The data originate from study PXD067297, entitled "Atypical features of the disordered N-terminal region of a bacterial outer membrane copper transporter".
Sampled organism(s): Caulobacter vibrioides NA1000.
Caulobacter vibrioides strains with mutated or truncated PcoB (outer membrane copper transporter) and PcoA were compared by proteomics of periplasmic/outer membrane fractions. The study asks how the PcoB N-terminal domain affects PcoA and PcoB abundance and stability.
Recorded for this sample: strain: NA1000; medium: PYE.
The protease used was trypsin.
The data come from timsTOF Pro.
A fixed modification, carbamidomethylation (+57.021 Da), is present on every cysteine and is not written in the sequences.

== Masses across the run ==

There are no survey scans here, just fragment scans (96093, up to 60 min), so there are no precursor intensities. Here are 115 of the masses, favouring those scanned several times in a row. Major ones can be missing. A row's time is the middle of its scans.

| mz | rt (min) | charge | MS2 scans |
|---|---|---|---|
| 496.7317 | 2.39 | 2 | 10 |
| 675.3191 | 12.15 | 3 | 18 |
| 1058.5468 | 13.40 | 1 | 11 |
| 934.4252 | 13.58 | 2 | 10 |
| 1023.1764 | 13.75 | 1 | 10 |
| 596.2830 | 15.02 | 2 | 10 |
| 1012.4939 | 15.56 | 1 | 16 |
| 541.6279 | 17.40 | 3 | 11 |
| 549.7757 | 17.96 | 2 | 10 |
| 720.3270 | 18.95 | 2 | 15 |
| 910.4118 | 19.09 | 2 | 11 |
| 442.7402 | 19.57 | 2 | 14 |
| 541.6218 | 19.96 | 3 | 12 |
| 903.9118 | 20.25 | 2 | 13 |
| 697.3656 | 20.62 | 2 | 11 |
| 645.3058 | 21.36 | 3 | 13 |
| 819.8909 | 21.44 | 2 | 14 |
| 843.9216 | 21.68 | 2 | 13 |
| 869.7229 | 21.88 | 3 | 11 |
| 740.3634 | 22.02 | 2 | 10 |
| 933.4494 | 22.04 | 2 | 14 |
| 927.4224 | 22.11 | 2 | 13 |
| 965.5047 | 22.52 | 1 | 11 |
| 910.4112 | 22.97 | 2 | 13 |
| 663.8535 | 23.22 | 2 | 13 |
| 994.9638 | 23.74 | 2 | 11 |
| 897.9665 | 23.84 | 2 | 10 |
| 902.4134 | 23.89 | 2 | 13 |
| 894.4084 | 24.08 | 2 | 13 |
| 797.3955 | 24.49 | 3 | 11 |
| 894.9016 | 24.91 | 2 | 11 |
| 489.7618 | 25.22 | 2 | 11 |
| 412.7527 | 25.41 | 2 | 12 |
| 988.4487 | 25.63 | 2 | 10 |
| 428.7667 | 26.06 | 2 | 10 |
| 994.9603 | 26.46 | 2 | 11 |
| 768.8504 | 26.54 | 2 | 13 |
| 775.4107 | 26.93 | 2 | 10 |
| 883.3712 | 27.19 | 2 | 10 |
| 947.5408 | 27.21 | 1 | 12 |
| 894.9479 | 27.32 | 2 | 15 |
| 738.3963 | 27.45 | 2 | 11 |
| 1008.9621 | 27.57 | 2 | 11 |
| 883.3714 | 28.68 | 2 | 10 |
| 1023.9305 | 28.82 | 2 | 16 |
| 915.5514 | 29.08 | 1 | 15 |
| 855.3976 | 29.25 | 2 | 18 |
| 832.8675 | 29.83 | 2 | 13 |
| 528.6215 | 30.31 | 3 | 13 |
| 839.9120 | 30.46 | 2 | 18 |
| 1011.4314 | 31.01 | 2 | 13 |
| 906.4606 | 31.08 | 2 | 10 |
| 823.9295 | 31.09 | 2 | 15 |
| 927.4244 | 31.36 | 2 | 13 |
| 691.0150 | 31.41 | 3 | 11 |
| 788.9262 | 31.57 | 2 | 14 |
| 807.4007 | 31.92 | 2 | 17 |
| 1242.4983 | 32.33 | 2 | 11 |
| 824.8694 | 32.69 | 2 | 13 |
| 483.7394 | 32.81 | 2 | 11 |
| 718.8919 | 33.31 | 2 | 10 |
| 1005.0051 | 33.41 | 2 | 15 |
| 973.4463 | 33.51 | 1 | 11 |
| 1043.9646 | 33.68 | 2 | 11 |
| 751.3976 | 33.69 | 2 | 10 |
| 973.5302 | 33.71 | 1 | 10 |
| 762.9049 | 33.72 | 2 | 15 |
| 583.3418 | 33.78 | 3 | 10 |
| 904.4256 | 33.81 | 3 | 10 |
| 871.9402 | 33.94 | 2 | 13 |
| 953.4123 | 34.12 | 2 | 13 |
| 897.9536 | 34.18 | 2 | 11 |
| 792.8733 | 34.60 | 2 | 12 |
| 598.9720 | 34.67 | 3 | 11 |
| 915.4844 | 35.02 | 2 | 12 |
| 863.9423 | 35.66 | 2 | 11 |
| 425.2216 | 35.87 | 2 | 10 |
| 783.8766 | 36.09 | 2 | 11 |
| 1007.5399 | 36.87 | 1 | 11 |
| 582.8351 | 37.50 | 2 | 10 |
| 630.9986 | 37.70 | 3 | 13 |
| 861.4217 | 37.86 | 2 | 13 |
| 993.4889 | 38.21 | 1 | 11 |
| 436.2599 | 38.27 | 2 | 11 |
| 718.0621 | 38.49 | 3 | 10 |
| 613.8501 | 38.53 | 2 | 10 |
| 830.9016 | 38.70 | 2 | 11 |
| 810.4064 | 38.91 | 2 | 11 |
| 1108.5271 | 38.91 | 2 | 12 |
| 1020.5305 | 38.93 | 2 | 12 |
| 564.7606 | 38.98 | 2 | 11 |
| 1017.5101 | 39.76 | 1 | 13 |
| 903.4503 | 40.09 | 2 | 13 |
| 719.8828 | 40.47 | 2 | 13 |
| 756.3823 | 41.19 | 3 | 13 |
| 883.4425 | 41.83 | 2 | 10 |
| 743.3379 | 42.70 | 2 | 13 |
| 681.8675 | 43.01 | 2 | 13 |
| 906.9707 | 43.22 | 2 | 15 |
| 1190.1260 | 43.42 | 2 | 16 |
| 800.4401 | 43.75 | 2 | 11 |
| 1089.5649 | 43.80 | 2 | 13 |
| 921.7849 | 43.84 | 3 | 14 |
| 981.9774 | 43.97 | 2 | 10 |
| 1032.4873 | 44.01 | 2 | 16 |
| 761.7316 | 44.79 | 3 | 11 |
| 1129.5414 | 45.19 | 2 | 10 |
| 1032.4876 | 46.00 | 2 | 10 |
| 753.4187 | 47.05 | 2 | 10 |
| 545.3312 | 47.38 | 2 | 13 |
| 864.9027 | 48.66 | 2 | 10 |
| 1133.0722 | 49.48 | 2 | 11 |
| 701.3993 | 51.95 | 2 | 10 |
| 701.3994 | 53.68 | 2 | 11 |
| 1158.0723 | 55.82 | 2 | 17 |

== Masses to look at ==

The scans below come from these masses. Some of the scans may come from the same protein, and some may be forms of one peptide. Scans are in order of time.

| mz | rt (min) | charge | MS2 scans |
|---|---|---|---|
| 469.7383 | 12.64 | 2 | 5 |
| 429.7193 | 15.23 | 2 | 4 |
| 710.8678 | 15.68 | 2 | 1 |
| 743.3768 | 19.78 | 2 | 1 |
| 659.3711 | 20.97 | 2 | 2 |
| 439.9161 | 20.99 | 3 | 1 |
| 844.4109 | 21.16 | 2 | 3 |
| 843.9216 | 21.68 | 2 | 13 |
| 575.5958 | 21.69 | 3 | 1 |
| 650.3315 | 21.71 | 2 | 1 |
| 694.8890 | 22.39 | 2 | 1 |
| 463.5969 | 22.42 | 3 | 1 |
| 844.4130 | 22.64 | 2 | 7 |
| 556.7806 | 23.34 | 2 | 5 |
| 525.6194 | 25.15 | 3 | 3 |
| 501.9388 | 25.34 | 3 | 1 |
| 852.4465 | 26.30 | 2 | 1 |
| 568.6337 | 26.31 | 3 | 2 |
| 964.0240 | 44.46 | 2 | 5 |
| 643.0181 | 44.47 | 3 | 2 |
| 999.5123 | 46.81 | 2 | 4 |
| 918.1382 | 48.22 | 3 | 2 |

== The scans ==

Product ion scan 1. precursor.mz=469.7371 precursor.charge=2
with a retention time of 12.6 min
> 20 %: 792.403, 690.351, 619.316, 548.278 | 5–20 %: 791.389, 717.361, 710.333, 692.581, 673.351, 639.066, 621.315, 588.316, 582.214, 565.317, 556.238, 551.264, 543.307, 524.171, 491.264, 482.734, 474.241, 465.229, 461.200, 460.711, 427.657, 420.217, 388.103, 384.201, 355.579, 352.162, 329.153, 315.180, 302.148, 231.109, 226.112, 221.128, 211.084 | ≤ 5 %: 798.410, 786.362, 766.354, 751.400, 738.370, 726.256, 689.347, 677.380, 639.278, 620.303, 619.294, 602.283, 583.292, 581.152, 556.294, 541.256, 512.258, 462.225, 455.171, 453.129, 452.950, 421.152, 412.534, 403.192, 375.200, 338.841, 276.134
Best hit: FTAAGASTGR
Posterior probability: 99%
Lower-ranked matches: none close
Source protein: TonB-dependent outer membrane channel HutA (hutA, A0A0H3CA06)
Peak identities:
690.351 → y8
619.316 → y7
548.278 → y6
791.389 → y9
315.180 → y3-H2O
491.264 → y5
231.109 → b2-H2O
221.128 → a2
420.217 → y4
302.148 → b3-H2O
403.192 → y4-NH3
602.283 → y7-NH3

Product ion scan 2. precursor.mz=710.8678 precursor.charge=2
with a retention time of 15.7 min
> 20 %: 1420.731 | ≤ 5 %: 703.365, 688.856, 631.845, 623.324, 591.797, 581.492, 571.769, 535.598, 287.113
Best hit: SAPARFTAAGASTGR
Posterior probability: 60%
Lower-ranked matches: none close
Source protein: TonB-dependent outer membrane channel HutA (hutA, A0A0H3CA06), if the peptide is right
Peak identities:
1420.731 → precursor
623.324 → y13-NH3^2
631.845 → y13^2

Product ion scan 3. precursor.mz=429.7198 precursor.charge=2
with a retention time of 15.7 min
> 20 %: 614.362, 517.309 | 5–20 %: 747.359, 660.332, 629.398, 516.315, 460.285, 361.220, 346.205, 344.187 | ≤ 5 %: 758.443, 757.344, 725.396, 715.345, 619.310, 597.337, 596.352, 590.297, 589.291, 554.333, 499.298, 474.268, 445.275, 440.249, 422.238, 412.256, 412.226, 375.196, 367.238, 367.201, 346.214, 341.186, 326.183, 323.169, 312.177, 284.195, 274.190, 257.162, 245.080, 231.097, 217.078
Best hit: DEPGVSVR
Posterior probability: 99%
Lower-ranked matches: none close
Source protein: TonB-dependent outer membrane channel HutA (hutA, A0A0H3CA06)
Peak identities:
614.362 → y6
517.309 → y5
361.220 → y3
460.285 → y4
344.187 → y3-NH3
597.337 → y6-NH3
440.249 → int(PGVSV)
725.396 → y7-H2O
274.190 → y2
499.298 → y5-H2O
217.078 → a2
257.162 → y2-NH3
596.352 → y6-H2O
245.080 → b2

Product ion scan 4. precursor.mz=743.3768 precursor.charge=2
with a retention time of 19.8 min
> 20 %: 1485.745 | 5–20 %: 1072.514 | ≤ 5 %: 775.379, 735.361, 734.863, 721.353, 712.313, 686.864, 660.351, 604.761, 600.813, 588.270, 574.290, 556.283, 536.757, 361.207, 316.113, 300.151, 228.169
Best hit: DAVKPEADAVEVDK
Posterior probability: 90%
Lower-ranked matches: none close
Source protein: TonB-dependent outer membrane channel HutA (hutA, A0A0H3CA06)
Peak identities:
1485.745 → precursor
1072.514 → y10
361.207 → y3
600.813 → y11^2
660.351 → y6
775.379 → y7
735.361 → precursor-NH3^2 M+1
734.863 → precursor-NH3^2
536.757 → y10^2

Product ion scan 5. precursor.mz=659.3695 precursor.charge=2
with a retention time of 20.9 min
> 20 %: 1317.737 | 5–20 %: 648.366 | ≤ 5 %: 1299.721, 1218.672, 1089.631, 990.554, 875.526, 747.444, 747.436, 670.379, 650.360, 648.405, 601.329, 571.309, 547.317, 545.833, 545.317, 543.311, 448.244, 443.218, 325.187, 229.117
Best hit: VEVDKVTVTATR
Posterior probability: 99%
Lower-ranked matches: none close
Source protein: TonB-dependent outer membrane channel HutA (hutA, A0A0H3CA06)
Peak identities:
1317.737 → precursor
648.366 → y6
547.317 → y5
875.526 → y8
990.554 → y9
1218.672 → y11
545.317 → y10^2
747.436 → y7
571.309 → b5
229.117 → b2
1089.631 → y10
670.379 → b6
448.244 → y4
650.360 → precursor-H2O^2
443.218 → b4
543.311 → a5
601.329 → y11-NH3^2

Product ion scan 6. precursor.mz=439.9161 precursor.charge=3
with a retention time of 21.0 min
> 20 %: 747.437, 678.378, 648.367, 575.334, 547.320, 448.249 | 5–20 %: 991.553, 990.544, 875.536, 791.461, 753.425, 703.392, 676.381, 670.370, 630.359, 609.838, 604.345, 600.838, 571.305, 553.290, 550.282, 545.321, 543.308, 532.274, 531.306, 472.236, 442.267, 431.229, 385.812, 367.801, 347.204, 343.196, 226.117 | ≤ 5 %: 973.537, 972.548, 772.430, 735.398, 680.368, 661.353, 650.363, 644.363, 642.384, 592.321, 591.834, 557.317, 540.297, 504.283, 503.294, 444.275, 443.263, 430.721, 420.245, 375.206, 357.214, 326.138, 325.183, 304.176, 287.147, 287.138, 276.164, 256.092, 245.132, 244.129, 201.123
The same neutral mass as scan 5, at another charge and at about the same time. The peaks in common include scan 5's b6, y4, y5, y6, y7, y8, y9 and y10^2.
Best hit: VEVDKVTVTATR
Posterior probability: 99%
Lower-ranked matches: none close
Source protein: TonB-dependent outer membrane channel HutA (hutA, A0A0H3CA06)
Peak identities:
648.367 → y6
747.437 → y7
448.249 → y4
547.320 → y5
609.838 → y11^2
347.204 → y3
875.536 → y8
600.838 → y11-H2O^2
431.229 → y4-NH3
553.290 → b5-H2O
571.305 → b5
343.196 → int(VDK)
753.425 → b7-H2O
442.267 → int(VDKV)
545.321 → y10^2
630.359 → y6-H2O
670.370 → b6
990.544 → y9
642.384 → a6
972.548 → y9-H2O
201.123 → a2
276.164 → y2
244.129 → int(DK)
973.537 → y9-NH3

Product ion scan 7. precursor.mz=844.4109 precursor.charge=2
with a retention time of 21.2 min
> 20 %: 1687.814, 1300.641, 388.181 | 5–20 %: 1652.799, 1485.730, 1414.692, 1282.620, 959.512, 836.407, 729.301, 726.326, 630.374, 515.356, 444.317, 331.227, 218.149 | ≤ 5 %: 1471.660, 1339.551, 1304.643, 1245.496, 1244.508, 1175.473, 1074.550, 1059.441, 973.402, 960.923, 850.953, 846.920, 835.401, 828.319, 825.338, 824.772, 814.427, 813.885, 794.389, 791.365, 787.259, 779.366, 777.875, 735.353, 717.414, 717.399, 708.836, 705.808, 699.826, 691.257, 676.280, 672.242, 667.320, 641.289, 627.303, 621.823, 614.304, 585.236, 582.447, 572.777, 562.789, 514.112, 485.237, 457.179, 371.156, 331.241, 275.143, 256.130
Best hit: TTANPEDNQSN[Deamidated]AILAK
Posterior probability: 99%
Lower-ranked matches: none close
Source protein: TonB-dependent outer membrane channel HutA (hutA, A0A0H3CA06)
Peak identities:
1687.814 → precursor
1300.641 → y12
388.181 → b4
729.301 → b7
515.356 → y5
1414.692 → y13
1282.620 → y12-H2O
444.317 → y4
1485.730 → y14
959.512 → y9
218.149 → y2
630.374 → y6
331.227 → y3
717.414 → y7
825.338 → b8-H2O
835.401 → precursor-H2O^2
485.237 → b5
1074.550 → y10
371.156 → b4-NH3
1339.551 → b13-H2O
256.130 → b3-H2O
1244.508 → b12

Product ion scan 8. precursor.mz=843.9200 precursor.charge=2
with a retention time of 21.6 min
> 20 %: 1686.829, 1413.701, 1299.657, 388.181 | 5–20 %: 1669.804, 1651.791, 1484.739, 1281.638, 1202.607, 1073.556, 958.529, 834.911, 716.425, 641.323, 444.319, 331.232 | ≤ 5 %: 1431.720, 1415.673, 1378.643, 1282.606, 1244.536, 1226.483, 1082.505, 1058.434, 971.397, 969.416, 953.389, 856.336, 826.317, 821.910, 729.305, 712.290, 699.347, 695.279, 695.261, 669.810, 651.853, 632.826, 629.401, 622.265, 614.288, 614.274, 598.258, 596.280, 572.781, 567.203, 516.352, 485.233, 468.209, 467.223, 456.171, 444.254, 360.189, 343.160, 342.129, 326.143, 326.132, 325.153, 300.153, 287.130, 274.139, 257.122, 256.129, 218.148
Relative to scan 7, this peptide measures about 0.98 Da lighter. Recurring here: scan 7's b4, b5, b7, y2, y3 and y4. Moved by the same mass: scan 7's y6 to 629.401, y7 to 716.425, y9 to 958.529, y10 to 1073.556, y12 to 1299.657.
Best hit: TTANPEDNQSNAILAK
Posterior probability: 99%
Lower-ranked matches: none close
Source protein: TonB-dependent outer membrane channel HutA (hutA, A0A0H3CA06)
Peak identities:
1299.657 → y12
1686.829 → precursor
1413.701 → y13
388.181 → b4
331.232 → y3
958.529 → y9
1484.739 → y14
834.911 → precursor-H2O^2
716.425 → y7
641.323 → y12-H2O^2
1073.556 → y10
444.319 → y4
1281.638 → y12-H2O
1202.607 → y11
614.274 → b6
360.189 → a4
1226.483 → b12-NH3
629.401 → y6
971.397 → b9
342.129 → int(PED)
218.148 → y2
456.171 → int(NPED)
468.209 → b5-NH3
729.305 → b7
1058.434 → b10
712.290 → b7-NH3
826.317 → b8-NH3
467.223 → b5-H2O
256.129 → b3-H2O
953.389 → b9-H2O
485.233 → b5
1282.606 → y12-NH3
274.139 → b3

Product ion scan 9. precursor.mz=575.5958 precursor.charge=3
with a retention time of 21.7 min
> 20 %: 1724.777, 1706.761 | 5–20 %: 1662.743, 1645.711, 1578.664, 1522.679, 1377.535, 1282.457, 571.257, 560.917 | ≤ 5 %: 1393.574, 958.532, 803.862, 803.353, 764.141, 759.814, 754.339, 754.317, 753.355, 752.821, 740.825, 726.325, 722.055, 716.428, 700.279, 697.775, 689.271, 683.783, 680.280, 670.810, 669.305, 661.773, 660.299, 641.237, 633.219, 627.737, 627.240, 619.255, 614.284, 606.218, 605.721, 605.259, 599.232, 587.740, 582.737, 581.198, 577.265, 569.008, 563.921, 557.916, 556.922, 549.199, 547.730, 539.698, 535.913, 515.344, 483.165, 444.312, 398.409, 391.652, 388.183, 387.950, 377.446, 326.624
Compared with scan 8, the neutral mass is about 37.94 Da heavier. The peaks in common include scan 8's b4, b6, y7 and y9. Shifted by that mass: that scan's y14 to 1522.679.
Best hit: TTANPEDNQSNAILAK with a calcium ion in place of two protons (+37.947 Da); the site is not settled
Posterior probability: 90%
Lower-ranked matches: none close
Source protein: TonB-dependent outer membrane channel HutA (hutA, A0A0H3CA06)
Peak identities:
1724.777 → precursor
1522.679 → y14
1578.664 → b15
1377.535 → b13-NH3
669.305 → y12^2
726.325 → y13^2
958.532 → y9
803.862 → y15-NH3^2
716.428 → y7
388.183 → b4
803.353 → y15-H2O^2
660.299 → y12-H2O^2
614.284 → b6

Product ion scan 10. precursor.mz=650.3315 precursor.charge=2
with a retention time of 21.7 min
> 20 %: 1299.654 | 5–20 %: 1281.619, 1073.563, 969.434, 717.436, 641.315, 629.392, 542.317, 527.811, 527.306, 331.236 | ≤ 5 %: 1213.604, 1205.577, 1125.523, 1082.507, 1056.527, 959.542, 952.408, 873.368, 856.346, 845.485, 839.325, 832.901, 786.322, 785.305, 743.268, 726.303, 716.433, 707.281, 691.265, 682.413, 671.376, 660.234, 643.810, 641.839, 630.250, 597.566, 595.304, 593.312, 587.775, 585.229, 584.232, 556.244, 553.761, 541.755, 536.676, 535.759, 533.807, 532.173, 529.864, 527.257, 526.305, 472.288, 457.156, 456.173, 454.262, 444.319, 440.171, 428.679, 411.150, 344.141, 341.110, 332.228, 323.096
Relative to scan 8, the neutral mass is about 387.18 Da lighter. Shared peaks include that scan's y3, y4, y6, y7 and y10. Moved by the same mass: scan 8's b9 to 584.232 (b5 here).
Best hit: PEDNQSNAILAK
Posterior probability: 99%
Lower-ranked matches: none close
Source protein: TonB-dependent outer membrane channel HutA (hutA, A0A0H3CA06)
Peak identities:
1299.654 → precursor
1073.563 → y10
969.434 → b9
331.236 → y3
629.392 → y6
716.433 → y7
856.346 → b8
1082.507 → b10
456.173 → b4
839.325 → b8-NH3
444.319 → y4
785.305 → b7
584.232 → b5
952.408 → b9-NH3
1056.527 → y10-NH3

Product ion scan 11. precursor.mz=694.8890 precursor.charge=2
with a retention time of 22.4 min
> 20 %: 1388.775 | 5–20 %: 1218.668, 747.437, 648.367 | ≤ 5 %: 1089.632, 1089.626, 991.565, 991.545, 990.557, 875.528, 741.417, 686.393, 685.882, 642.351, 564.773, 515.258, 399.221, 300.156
Relative to scan 6, the neutral mass is about 71.04 Da heavier. The peaks in common include scan 6's y6, y7, y8 and y9. Moved by the same mass: that scan's b5 to 642.351 (b6 here), b6 to 741.417 (b7 here).
Best hit: AVEVDKVTVTATR
Posterior probability: 99%
Lower-ranked matches: none close
Source protein: TonB-dependent outer membrane channel HutA (hutA, A0A0H3CA06)
Peak identities:
1388.775 → precursor
1218.668 → y11
648.367 → y6
747.437 → y7
300.156 → b3
875.528 → y8
1089.626 → y10
741.417 → b7
642.351 → b6
685.882 → precursor-H2O^2
399.221 → b4
990.557 → y9

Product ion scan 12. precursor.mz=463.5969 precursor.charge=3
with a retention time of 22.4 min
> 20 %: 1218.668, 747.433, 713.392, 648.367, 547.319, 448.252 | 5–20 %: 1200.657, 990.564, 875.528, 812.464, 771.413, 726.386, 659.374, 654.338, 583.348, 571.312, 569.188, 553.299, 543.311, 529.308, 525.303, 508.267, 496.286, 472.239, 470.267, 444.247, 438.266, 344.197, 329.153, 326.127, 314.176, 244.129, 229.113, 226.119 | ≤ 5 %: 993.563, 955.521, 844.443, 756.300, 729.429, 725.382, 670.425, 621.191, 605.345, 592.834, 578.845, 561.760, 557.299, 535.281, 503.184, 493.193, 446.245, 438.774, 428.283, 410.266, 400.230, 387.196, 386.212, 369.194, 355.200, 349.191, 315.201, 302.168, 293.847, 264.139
The same neutral mass as scan 11, in a different charge state and at about the same time. Shared peaks include that scan's y6, y7, y8, y9 and y11.
Best hit: AVEVDKVTVTATR
Posterior probability: 99%
Lower-ranked matches: none close
Source protein: TonB-dependent outer membrane channel HutA (hutA, A0A0H3CA06)
Peak identities:
648.367 → y6
1218.668 → y11
448.252 → y4
747.433 → y7
547.319 → y5
659.374 → y12^2
1200.657 → y11-H2O
990.564 → y9
472.239 → int(EVDK)
875.528 → y8
444.247 → int(DKVT)
438.266 → y8^2
529.308 → y5-H2O
244.129 → int(DK)
729.429 → y7-H2O
428.283 → int(KVTV)

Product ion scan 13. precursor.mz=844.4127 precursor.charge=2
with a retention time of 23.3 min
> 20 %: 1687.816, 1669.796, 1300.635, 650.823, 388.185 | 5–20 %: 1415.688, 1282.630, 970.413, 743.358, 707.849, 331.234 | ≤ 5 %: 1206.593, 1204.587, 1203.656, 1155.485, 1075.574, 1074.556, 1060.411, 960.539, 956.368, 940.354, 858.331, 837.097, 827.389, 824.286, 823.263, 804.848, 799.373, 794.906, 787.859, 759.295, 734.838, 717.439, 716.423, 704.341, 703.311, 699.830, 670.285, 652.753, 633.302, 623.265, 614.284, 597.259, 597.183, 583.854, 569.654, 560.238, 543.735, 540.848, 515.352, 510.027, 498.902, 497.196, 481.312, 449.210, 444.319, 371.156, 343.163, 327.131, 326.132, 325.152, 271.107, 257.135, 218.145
Best hit: TTANPEDN[Deamidated]QSNAILAK
Posterior probability: 50%
Lower-ranked matches: TTANPEDNQ[Deamidated]SNAILAK, 45%
The site of the modification is ambiguous.
Source protein: TonB-dependent outer membrane channel HutA (hutA, A0A0H3CA06)
Peak identities under the best match:
1687.816 → precursor
650.823 → y12^2
1300.635 → y12
388.185 → b4
331.234 → y3
1282.630 → y12-H2O
707.849 → y13^2
743.358 → y14^2
597.259 → b6-NH3
716.423 → y7
371.156 → b4-NH3
444.319 → y4
1074.556 → y10
515.352 → y5
734.838 → y14-NH3^2
614.284 → b6

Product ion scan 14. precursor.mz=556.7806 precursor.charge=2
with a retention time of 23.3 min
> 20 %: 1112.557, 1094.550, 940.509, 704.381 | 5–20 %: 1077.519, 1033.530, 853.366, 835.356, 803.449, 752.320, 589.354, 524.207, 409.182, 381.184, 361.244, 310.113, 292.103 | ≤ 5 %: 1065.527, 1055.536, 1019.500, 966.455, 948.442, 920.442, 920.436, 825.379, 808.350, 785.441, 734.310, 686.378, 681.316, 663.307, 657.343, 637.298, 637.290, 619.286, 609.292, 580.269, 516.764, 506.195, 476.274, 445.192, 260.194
Best hit: GDHVDLDTLK
Posterior probability: 99%
Lower-ranked matches: none close
Source protein: TonB-dependent outer membrane channel HutA (hutA, A0A0H3CA06)
Peak identities:
1112.557 → precursor
940.509 → y8
704.381 → y6
803.449 → y7
310.113 → b3
752.320 → b7
853.366 → b8
524.207 → b5
589.354 → y5
361.244 → y3
835.356 → b8-H2O
292.103 → b3-H2O
409.182 → b4
381.184 → a4
1055.536 → y9
637.290 → b6
476.274 → y4
445.192 → int(DLDT)
966.455 → b9
260.194 → y2
734.310 → b7-H2O
948.442 → b9-H2O
506.195 → b5-H2O
785.441 → y7-H2O
619.286 → b6-H2O

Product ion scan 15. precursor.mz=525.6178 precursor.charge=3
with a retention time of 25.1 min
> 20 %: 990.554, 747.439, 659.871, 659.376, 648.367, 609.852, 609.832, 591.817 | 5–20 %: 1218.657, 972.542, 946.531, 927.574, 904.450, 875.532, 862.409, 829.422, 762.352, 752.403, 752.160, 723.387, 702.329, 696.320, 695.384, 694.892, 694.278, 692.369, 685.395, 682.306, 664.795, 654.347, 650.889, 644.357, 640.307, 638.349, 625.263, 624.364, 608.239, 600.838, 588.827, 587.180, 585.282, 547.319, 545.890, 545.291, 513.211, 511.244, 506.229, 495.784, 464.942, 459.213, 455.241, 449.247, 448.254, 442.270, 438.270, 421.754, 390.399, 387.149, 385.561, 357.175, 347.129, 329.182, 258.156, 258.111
Against scan 12, this peptide measures about 186.06 Da heavier. Shared peaks include that scan's y5, y6, y7, y8, y8^2, y9, y11 and y12^2.
Best hit: ADAVEVDKVTVTATR
Posterior probability: 99%
Lower-ranked matches: none close
Source protein: TonB-dependent outer membrane channel HutA (hutA, A0A0H3CA06)
Peak identities:
648.367 → y6
609.832 → y11^2
747.439 → y7
990.554 → y9
659.376 → y12^2
357.175 → b4
448.254 → y4
438.270 → y8^2
547.319 → y5
752.403 → y14^2
258.111 → b3
495.784 → y9^2
455.241 → b9-H2O^2
258.156 → y2-H2O
600.838 → y11-H2O^2
875.532 → y8
1218.657 → y11
585.282 → b6
972.542 → y9-H2O
329.182 → a4
682.306 → b7-H2O
694.892 → y13^2

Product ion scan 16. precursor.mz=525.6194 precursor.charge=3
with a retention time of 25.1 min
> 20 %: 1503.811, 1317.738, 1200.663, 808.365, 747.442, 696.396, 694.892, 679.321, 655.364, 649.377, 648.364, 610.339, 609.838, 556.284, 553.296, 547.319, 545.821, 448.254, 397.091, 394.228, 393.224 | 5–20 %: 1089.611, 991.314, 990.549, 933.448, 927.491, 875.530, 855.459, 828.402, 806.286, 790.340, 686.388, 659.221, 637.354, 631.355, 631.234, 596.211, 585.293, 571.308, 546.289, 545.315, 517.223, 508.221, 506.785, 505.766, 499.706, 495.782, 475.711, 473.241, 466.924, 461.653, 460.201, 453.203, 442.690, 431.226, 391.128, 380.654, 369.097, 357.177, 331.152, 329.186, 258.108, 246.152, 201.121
Same precursor as scan 15 and at about the same time. Recurring here: scan 15's y5, y6, y7, y8, y9, y9^2, y11^2 and y13^2.
Best hit: ADAVEVDKVTVTATR
Posterior probability: 99%
Lower-ranked matches: none close
Source protein: TonB-dependent outer membrane channel HutA (hutA, A0A0H3CA06)
Peak identities:
648.364 → y6
1317.738 → y12
448.254 → y4
1503.811 → y14
1200.663 → y11-H2O
609.838 → y11^2
547.319 → y5
747.442 → y7
694.892 → y13^2
545.315 → y10^2
495.782 → y9^2
686.388 → y13-NH3^2
258.108 → b3
431.226 → y4-NH3
357.177 → b4
828.402 → b8
927.491 → b9
585.293 → b6
990.549 → y9
875.530 → y8
1089.611 → y10
505.766 → b10-H2O^2

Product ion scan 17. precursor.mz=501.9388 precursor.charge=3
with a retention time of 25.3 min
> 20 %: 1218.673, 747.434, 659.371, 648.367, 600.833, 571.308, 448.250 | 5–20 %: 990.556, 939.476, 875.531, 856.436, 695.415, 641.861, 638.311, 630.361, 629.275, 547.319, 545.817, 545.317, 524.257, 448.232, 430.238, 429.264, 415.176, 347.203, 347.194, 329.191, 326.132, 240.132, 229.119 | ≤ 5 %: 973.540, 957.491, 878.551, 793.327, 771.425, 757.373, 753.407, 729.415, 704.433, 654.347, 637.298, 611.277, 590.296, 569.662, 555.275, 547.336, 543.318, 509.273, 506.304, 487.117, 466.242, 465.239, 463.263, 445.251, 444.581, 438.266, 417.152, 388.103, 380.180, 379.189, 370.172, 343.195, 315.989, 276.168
Compared with scan 15, the neutral mass is about 71.04 Da lighter. Shared peaks include scan 15's y5, y6, y7, y8, y8^2, y9, y11 and y12^2.
Best hit: DAVEVDKVTVTATR
Posterior probability: 99%
Lower-ranked matches: none close
Source protein: TonB-dependent outer membrane channel HutA (hutA, A0A0H3CA06)
Peak identities:
1218.673 → y11
648.367 → y6
747.434 → y7
448.250 → y4
659.371 → y12^2
600.833 → y11-H2O^2
547.319 → y5
229.119 → int(VE)
545.817 → y10^2 M+1
545.317 → y10^2
875.531 → y8
630.361 → y6-H2O
990.556 → y9
856.436 → b8
430.238 → y4-H2O
939.476 → b9-H2O
429.264 → y8-H2O^2
347.203 → y3
415.176 → b4
329.191 → y3-H2O
629.275 → b6
729.415 → y7-H2O
757.373 → b7
957.491 → b9
438.266 → y8^2
379.189 → b7^2
973.540 → y9-NH3
276.168 → y2
343.195 → int(VDK)

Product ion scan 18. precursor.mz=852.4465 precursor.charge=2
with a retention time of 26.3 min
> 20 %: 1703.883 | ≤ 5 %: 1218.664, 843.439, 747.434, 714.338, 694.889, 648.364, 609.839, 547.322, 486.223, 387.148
Compared with scan 16, this peptide measures about 129.04 Da heavier. Shared peaks include that scan's y5, y6, y7, y11^2 and y13^2. Moved by the same mass: that scan's b3 to 387.148 (b4 here), b4 to 486.223 (b5 here), b6 to 714.338 (b7 here), y10 to 1218.664 (y11 here).
Best hit: EADAVEVDKVTVTATR
Posterior probability: 90%
Lower-ranked matches: none close
Source protein: TonB-dependent outer membrane channel HutA (hutA, A0A0H3CA06)
Peak identities:
1703.883 → precursor
648.364 → y6
1218.664 → y11
843.439 → precursor-H2O^2
747.434 → y7
609.839 → y11^2
547.322 → y5
387.148 → b4
694.889 → y13^2
486.223 → b5
714.338 → b7

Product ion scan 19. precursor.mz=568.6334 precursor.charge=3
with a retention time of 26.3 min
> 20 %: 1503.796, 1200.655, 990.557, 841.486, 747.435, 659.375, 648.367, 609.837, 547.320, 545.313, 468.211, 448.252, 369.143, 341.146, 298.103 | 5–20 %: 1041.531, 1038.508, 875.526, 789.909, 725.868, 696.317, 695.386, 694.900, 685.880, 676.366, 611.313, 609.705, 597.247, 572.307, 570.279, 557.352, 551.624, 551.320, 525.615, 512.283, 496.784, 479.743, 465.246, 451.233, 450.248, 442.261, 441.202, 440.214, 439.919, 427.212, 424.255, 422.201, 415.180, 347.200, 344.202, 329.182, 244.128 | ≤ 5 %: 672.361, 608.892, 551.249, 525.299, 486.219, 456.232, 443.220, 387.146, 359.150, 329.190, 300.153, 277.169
Same neutral mass as scan 18, at another charge and at about the same time. The peaks in common include that scan's b4, b5, y5, y6, y7, y11^2 and y13^2.
Best hit: EADAVEVDKVTVTATR
Posterior probability: 99%
Lower-ranked matches: none close
Source protein: TonB-dependent outer membrane channel HutA (hutA, A0A0H3CA06)
Peak identities:
648.367 → y6
609.837 → y11^2
1503.796 → y14
747.435 → y7
448.252 → y4
1200.655 → y11-H2O
659.375 → y12^2
547.320 → y5
990.557 → y9
298.103 → b3-H2O
369.143 → b4-H2O
545.313 → y10^2
468.211 → b5-H2O
347.200 → y3
570.279 → b11-H2O^2
1038.508 → b10-H2O
694.900 → y13^2
597.247 → b6-H2O
875.526 → y8
415.180 → int(DAVE)
696.317 → b7-H2O
525.615 → y15^3
244.128 → int(DK)
685.880 → y13-H2O^2
300.153 → int(AVE)
486.219 → b5
329.190 → y3-H2O
387.146 → b4

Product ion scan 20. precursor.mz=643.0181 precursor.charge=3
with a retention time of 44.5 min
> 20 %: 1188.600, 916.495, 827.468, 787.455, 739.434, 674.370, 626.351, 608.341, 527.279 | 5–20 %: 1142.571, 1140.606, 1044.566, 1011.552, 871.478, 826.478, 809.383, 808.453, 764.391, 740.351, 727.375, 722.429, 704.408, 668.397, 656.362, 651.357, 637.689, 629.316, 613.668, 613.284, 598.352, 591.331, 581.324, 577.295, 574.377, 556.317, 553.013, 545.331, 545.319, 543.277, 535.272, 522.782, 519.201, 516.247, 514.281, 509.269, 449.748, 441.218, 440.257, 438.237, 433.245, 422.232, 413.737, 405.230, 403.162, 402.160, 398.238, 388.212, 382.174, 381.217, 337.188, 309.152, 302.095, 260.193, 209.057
Best hit: APASVTVISGQEIEDGLIK
Posterior probability: 99%
Lower-ranked matches: none close
Source protein: TonB-dependent outer membrane channel HutA (hutA, A0A0H3CA06)
Peak identities:
674.370 → y6
626.351 → b7
608.341 → b7-H2O
916.495 → y8
739.434 → b8
527.279 → b6
1188.600 → y11
787.455 → y7
545.331 → y5
826.478 → b9
522.782 → y9^2
402.160 → int(SGQE)
509.269 → b6-H2O
808.453 → b9-H2O
449.748 → y8-H2O^2
1140.606 → b12
598.352 → a7
1011.552 → b11
309.152 → b4-H2O
871.478 → y17-NH3^2
651.357 → y12^2
656.362 → y6-H2O
1044.566 → y9
260.193 → y2

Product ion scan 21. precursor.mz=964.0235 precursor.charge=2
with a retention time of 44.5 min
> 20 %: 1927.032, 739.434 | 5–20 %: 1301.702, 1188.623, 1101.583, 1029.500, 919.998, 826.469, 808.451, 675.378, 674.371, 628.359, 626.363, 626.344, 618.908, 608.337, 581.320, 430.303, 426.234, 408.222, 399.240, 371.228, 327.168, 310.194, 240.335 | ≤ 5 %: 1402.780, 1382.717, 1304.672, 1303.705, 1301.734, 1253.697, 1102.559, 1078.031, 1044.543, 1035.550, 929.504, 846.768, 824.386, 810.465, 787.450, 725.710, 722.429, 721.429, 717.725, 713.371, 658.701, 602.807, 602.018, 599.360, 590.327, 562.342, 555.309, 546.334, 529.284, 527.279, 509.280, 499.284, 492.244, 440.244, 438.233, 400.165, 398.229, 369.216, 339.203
Same neutral mass as scan 20, at another charge and at about the same time. Recurring here: that scan's b6, b7, b8, b9, y6, y7, y9 and y11.
Best hit: APASVTVISGQEIEDGLIK
Posterior probability: 98%
Lower-ranked matches: none close
Source protein: TonB-dependent outer membrane channel HutA (hutA, A0A0H3CA06)
Peak identities:
1927.032 → precursor
739.434 → b8
1101.583 → y10
826.469 → b9
430.303 → y4
426.234 → b5
1188.623 → y11
626.344 → b7
327.168 → b4
608.337 → b7-H2O
408.222 → b5-H2O
674.371 → y6
808.451 → b9-H2O
919.998 → y18-NH3^2
1301.702 → y12
509.280 → b6-H2O
499.284 → a6
1044.543 → y9
1382.717 → b14
787.450 → y7
1253.697 → b13
527.279 → b6
721.429 → b8-H2O

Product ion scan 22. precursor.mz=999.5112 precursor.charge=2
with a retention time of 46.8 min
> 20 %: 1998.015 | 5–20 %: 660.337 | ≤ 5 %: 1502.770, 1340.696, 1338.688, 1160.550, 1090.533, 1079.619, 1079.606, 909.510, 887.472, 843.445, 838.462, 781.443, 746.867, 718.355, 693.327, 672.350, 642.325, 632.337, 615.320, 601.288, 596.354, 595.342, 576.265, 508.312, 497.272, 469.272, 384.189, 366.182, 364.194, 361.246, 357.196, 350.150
Best hit: GPASALYGSDGLAGSVSFITK
Posterior probability: 99%
Lower-ranked matches: none close
Source protein: TonB-dependent outer membrane channel HutA (hutA, A0A0H3CA06)
Peak identities:
1998.015 → precursor
660.337 → b7
781.443 → y7
838.462 → y8
497.272 → b6
909.510 → y9
1160.550 → b13
595.342 → y5
384.189 → b5
508.312 → y4
642.325 → b7-H2O
361.246 → y3
1079.606 → y11
632.337 → y13-H2O^2
1338.688 → y14
366.182 → b5-H2O
843.445 → y17^2

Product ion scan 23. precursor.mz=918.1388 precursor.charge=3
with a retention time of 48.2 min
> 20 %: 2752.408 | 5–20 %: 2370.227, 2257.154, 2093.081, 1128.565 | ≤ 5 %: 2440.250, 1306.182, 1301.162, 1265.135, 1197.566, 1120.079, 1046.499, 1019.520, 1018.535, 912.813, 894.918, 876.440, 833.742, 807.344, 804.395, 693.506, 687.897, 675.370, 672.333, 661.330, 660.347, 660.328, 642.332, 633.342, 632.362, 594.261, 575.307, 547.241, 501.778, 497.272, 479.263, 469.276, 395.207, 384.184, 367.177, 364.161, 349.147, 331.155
Against scan 22, this peptide measures about 754.39 Da heavier. The peaks in common include scan 22's b5, b6 and b7. Shifted by that mass: scan 22's y14 to 2093.081 (y21 here).
Best hit: GPASALYGSDGLAGSVSFITKDPSDIVK
Posterior probability: 90%
Lower-ranked matches: none close
Source protein: TonB-dependent outer membrane channel HutA (hutA, A0A0H3CA06)
Peak identities:
2752.408 → precursor
2093.081 → y21
1128.565 → y22^2
479.263 → b6-H2O
384.184 → b5
2440.250 → y24
469.276 → a6
660.328 → b7
497.272 → b6
501.778 → y9^2
804.395 → b9
675.370 → y12^2
642.332 → b7-H2O
1197.566 → b25^2
1120.079 → y22-NH3^2
1018.535 → y20^2

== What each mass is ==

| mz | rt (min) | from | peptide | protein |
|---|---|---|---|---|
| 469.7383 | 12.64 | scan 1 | FTAAGASTGR | hutA |
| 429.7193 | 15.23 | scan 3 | DEPGVSVR | hutA |
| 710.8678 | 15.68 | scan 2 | SAPARFTAAGASTGR (uncertain) | hutA, if the peptide is right |
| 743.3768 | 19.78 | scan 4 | DAVKPEADAVEVDK | hutA |
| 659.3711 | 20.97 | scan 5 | VEVDKVTVTATR | hutA |
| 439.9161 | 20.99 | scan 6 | VEVDKVTVTATR | hutA |
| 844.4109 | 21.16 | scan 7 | TTANPEDNQSN[Deamidated]AILAK | hutA |
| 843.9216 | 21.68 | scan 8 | TTANPEDNQSNAILAK | hutA |
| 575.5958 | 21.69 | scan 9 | TTANPEDNQSNAILAK with a calcium ion in place of two protons (+37.947 Da) (unlocalised) | hutA |
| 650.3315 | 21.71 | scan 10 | PEDNQSNAILAK | hutA |
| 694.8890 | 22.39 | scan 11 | AVEVDKVTVTATR | hutA |
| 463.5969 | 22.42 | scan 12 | AVEVDKVTVTATR | hutA |
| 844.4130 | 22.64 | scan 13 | TTANPEDN[Deamidated]QSNAILAK (site uncertain) | hutA |
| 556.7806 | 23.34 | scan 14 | GDHVDLDTLK | hutA |
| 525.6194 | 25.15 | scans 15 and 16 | ADAVEVDKVTVTATR | hutA |
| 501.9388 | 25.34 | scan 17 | DAVEVDKVTVTATR | hutA |
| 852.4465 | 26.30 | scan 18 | EADAVEVDKVTVTATR | hutA |
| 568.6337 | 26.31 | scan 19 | EADAVEVDKVTVTATR | hutA |
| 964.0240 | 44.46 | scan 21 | APASVTVISGQEIEDGLIK | hutA |
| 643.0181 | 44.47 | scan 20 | APASVTVISGQEIEDGLIK | hutA |
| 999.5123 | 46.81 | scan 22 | GPASALYGSDGLAGSVSFITK | hutA |
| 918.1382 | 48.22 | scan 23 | GPASALYGSDGLAGSVSFITKDPSDIVK | hutA |

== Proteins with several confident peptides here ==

- Scans 1, 3, 4, 5, 6, 7, 8, 9, 10, 11, 12, 13, 14, 15, 16, 17, 18, 19, 20, 21, 22 and 23: 14 peptides of TonB-dependent outer membrane channel HutA (hutA, A0A0H3CA06). These scans cover residues 25-45, 53-71, 79-86, 92-101, 140-149, 156-183 and 244-259 of its 733 residues. Scan 2 may belong here too.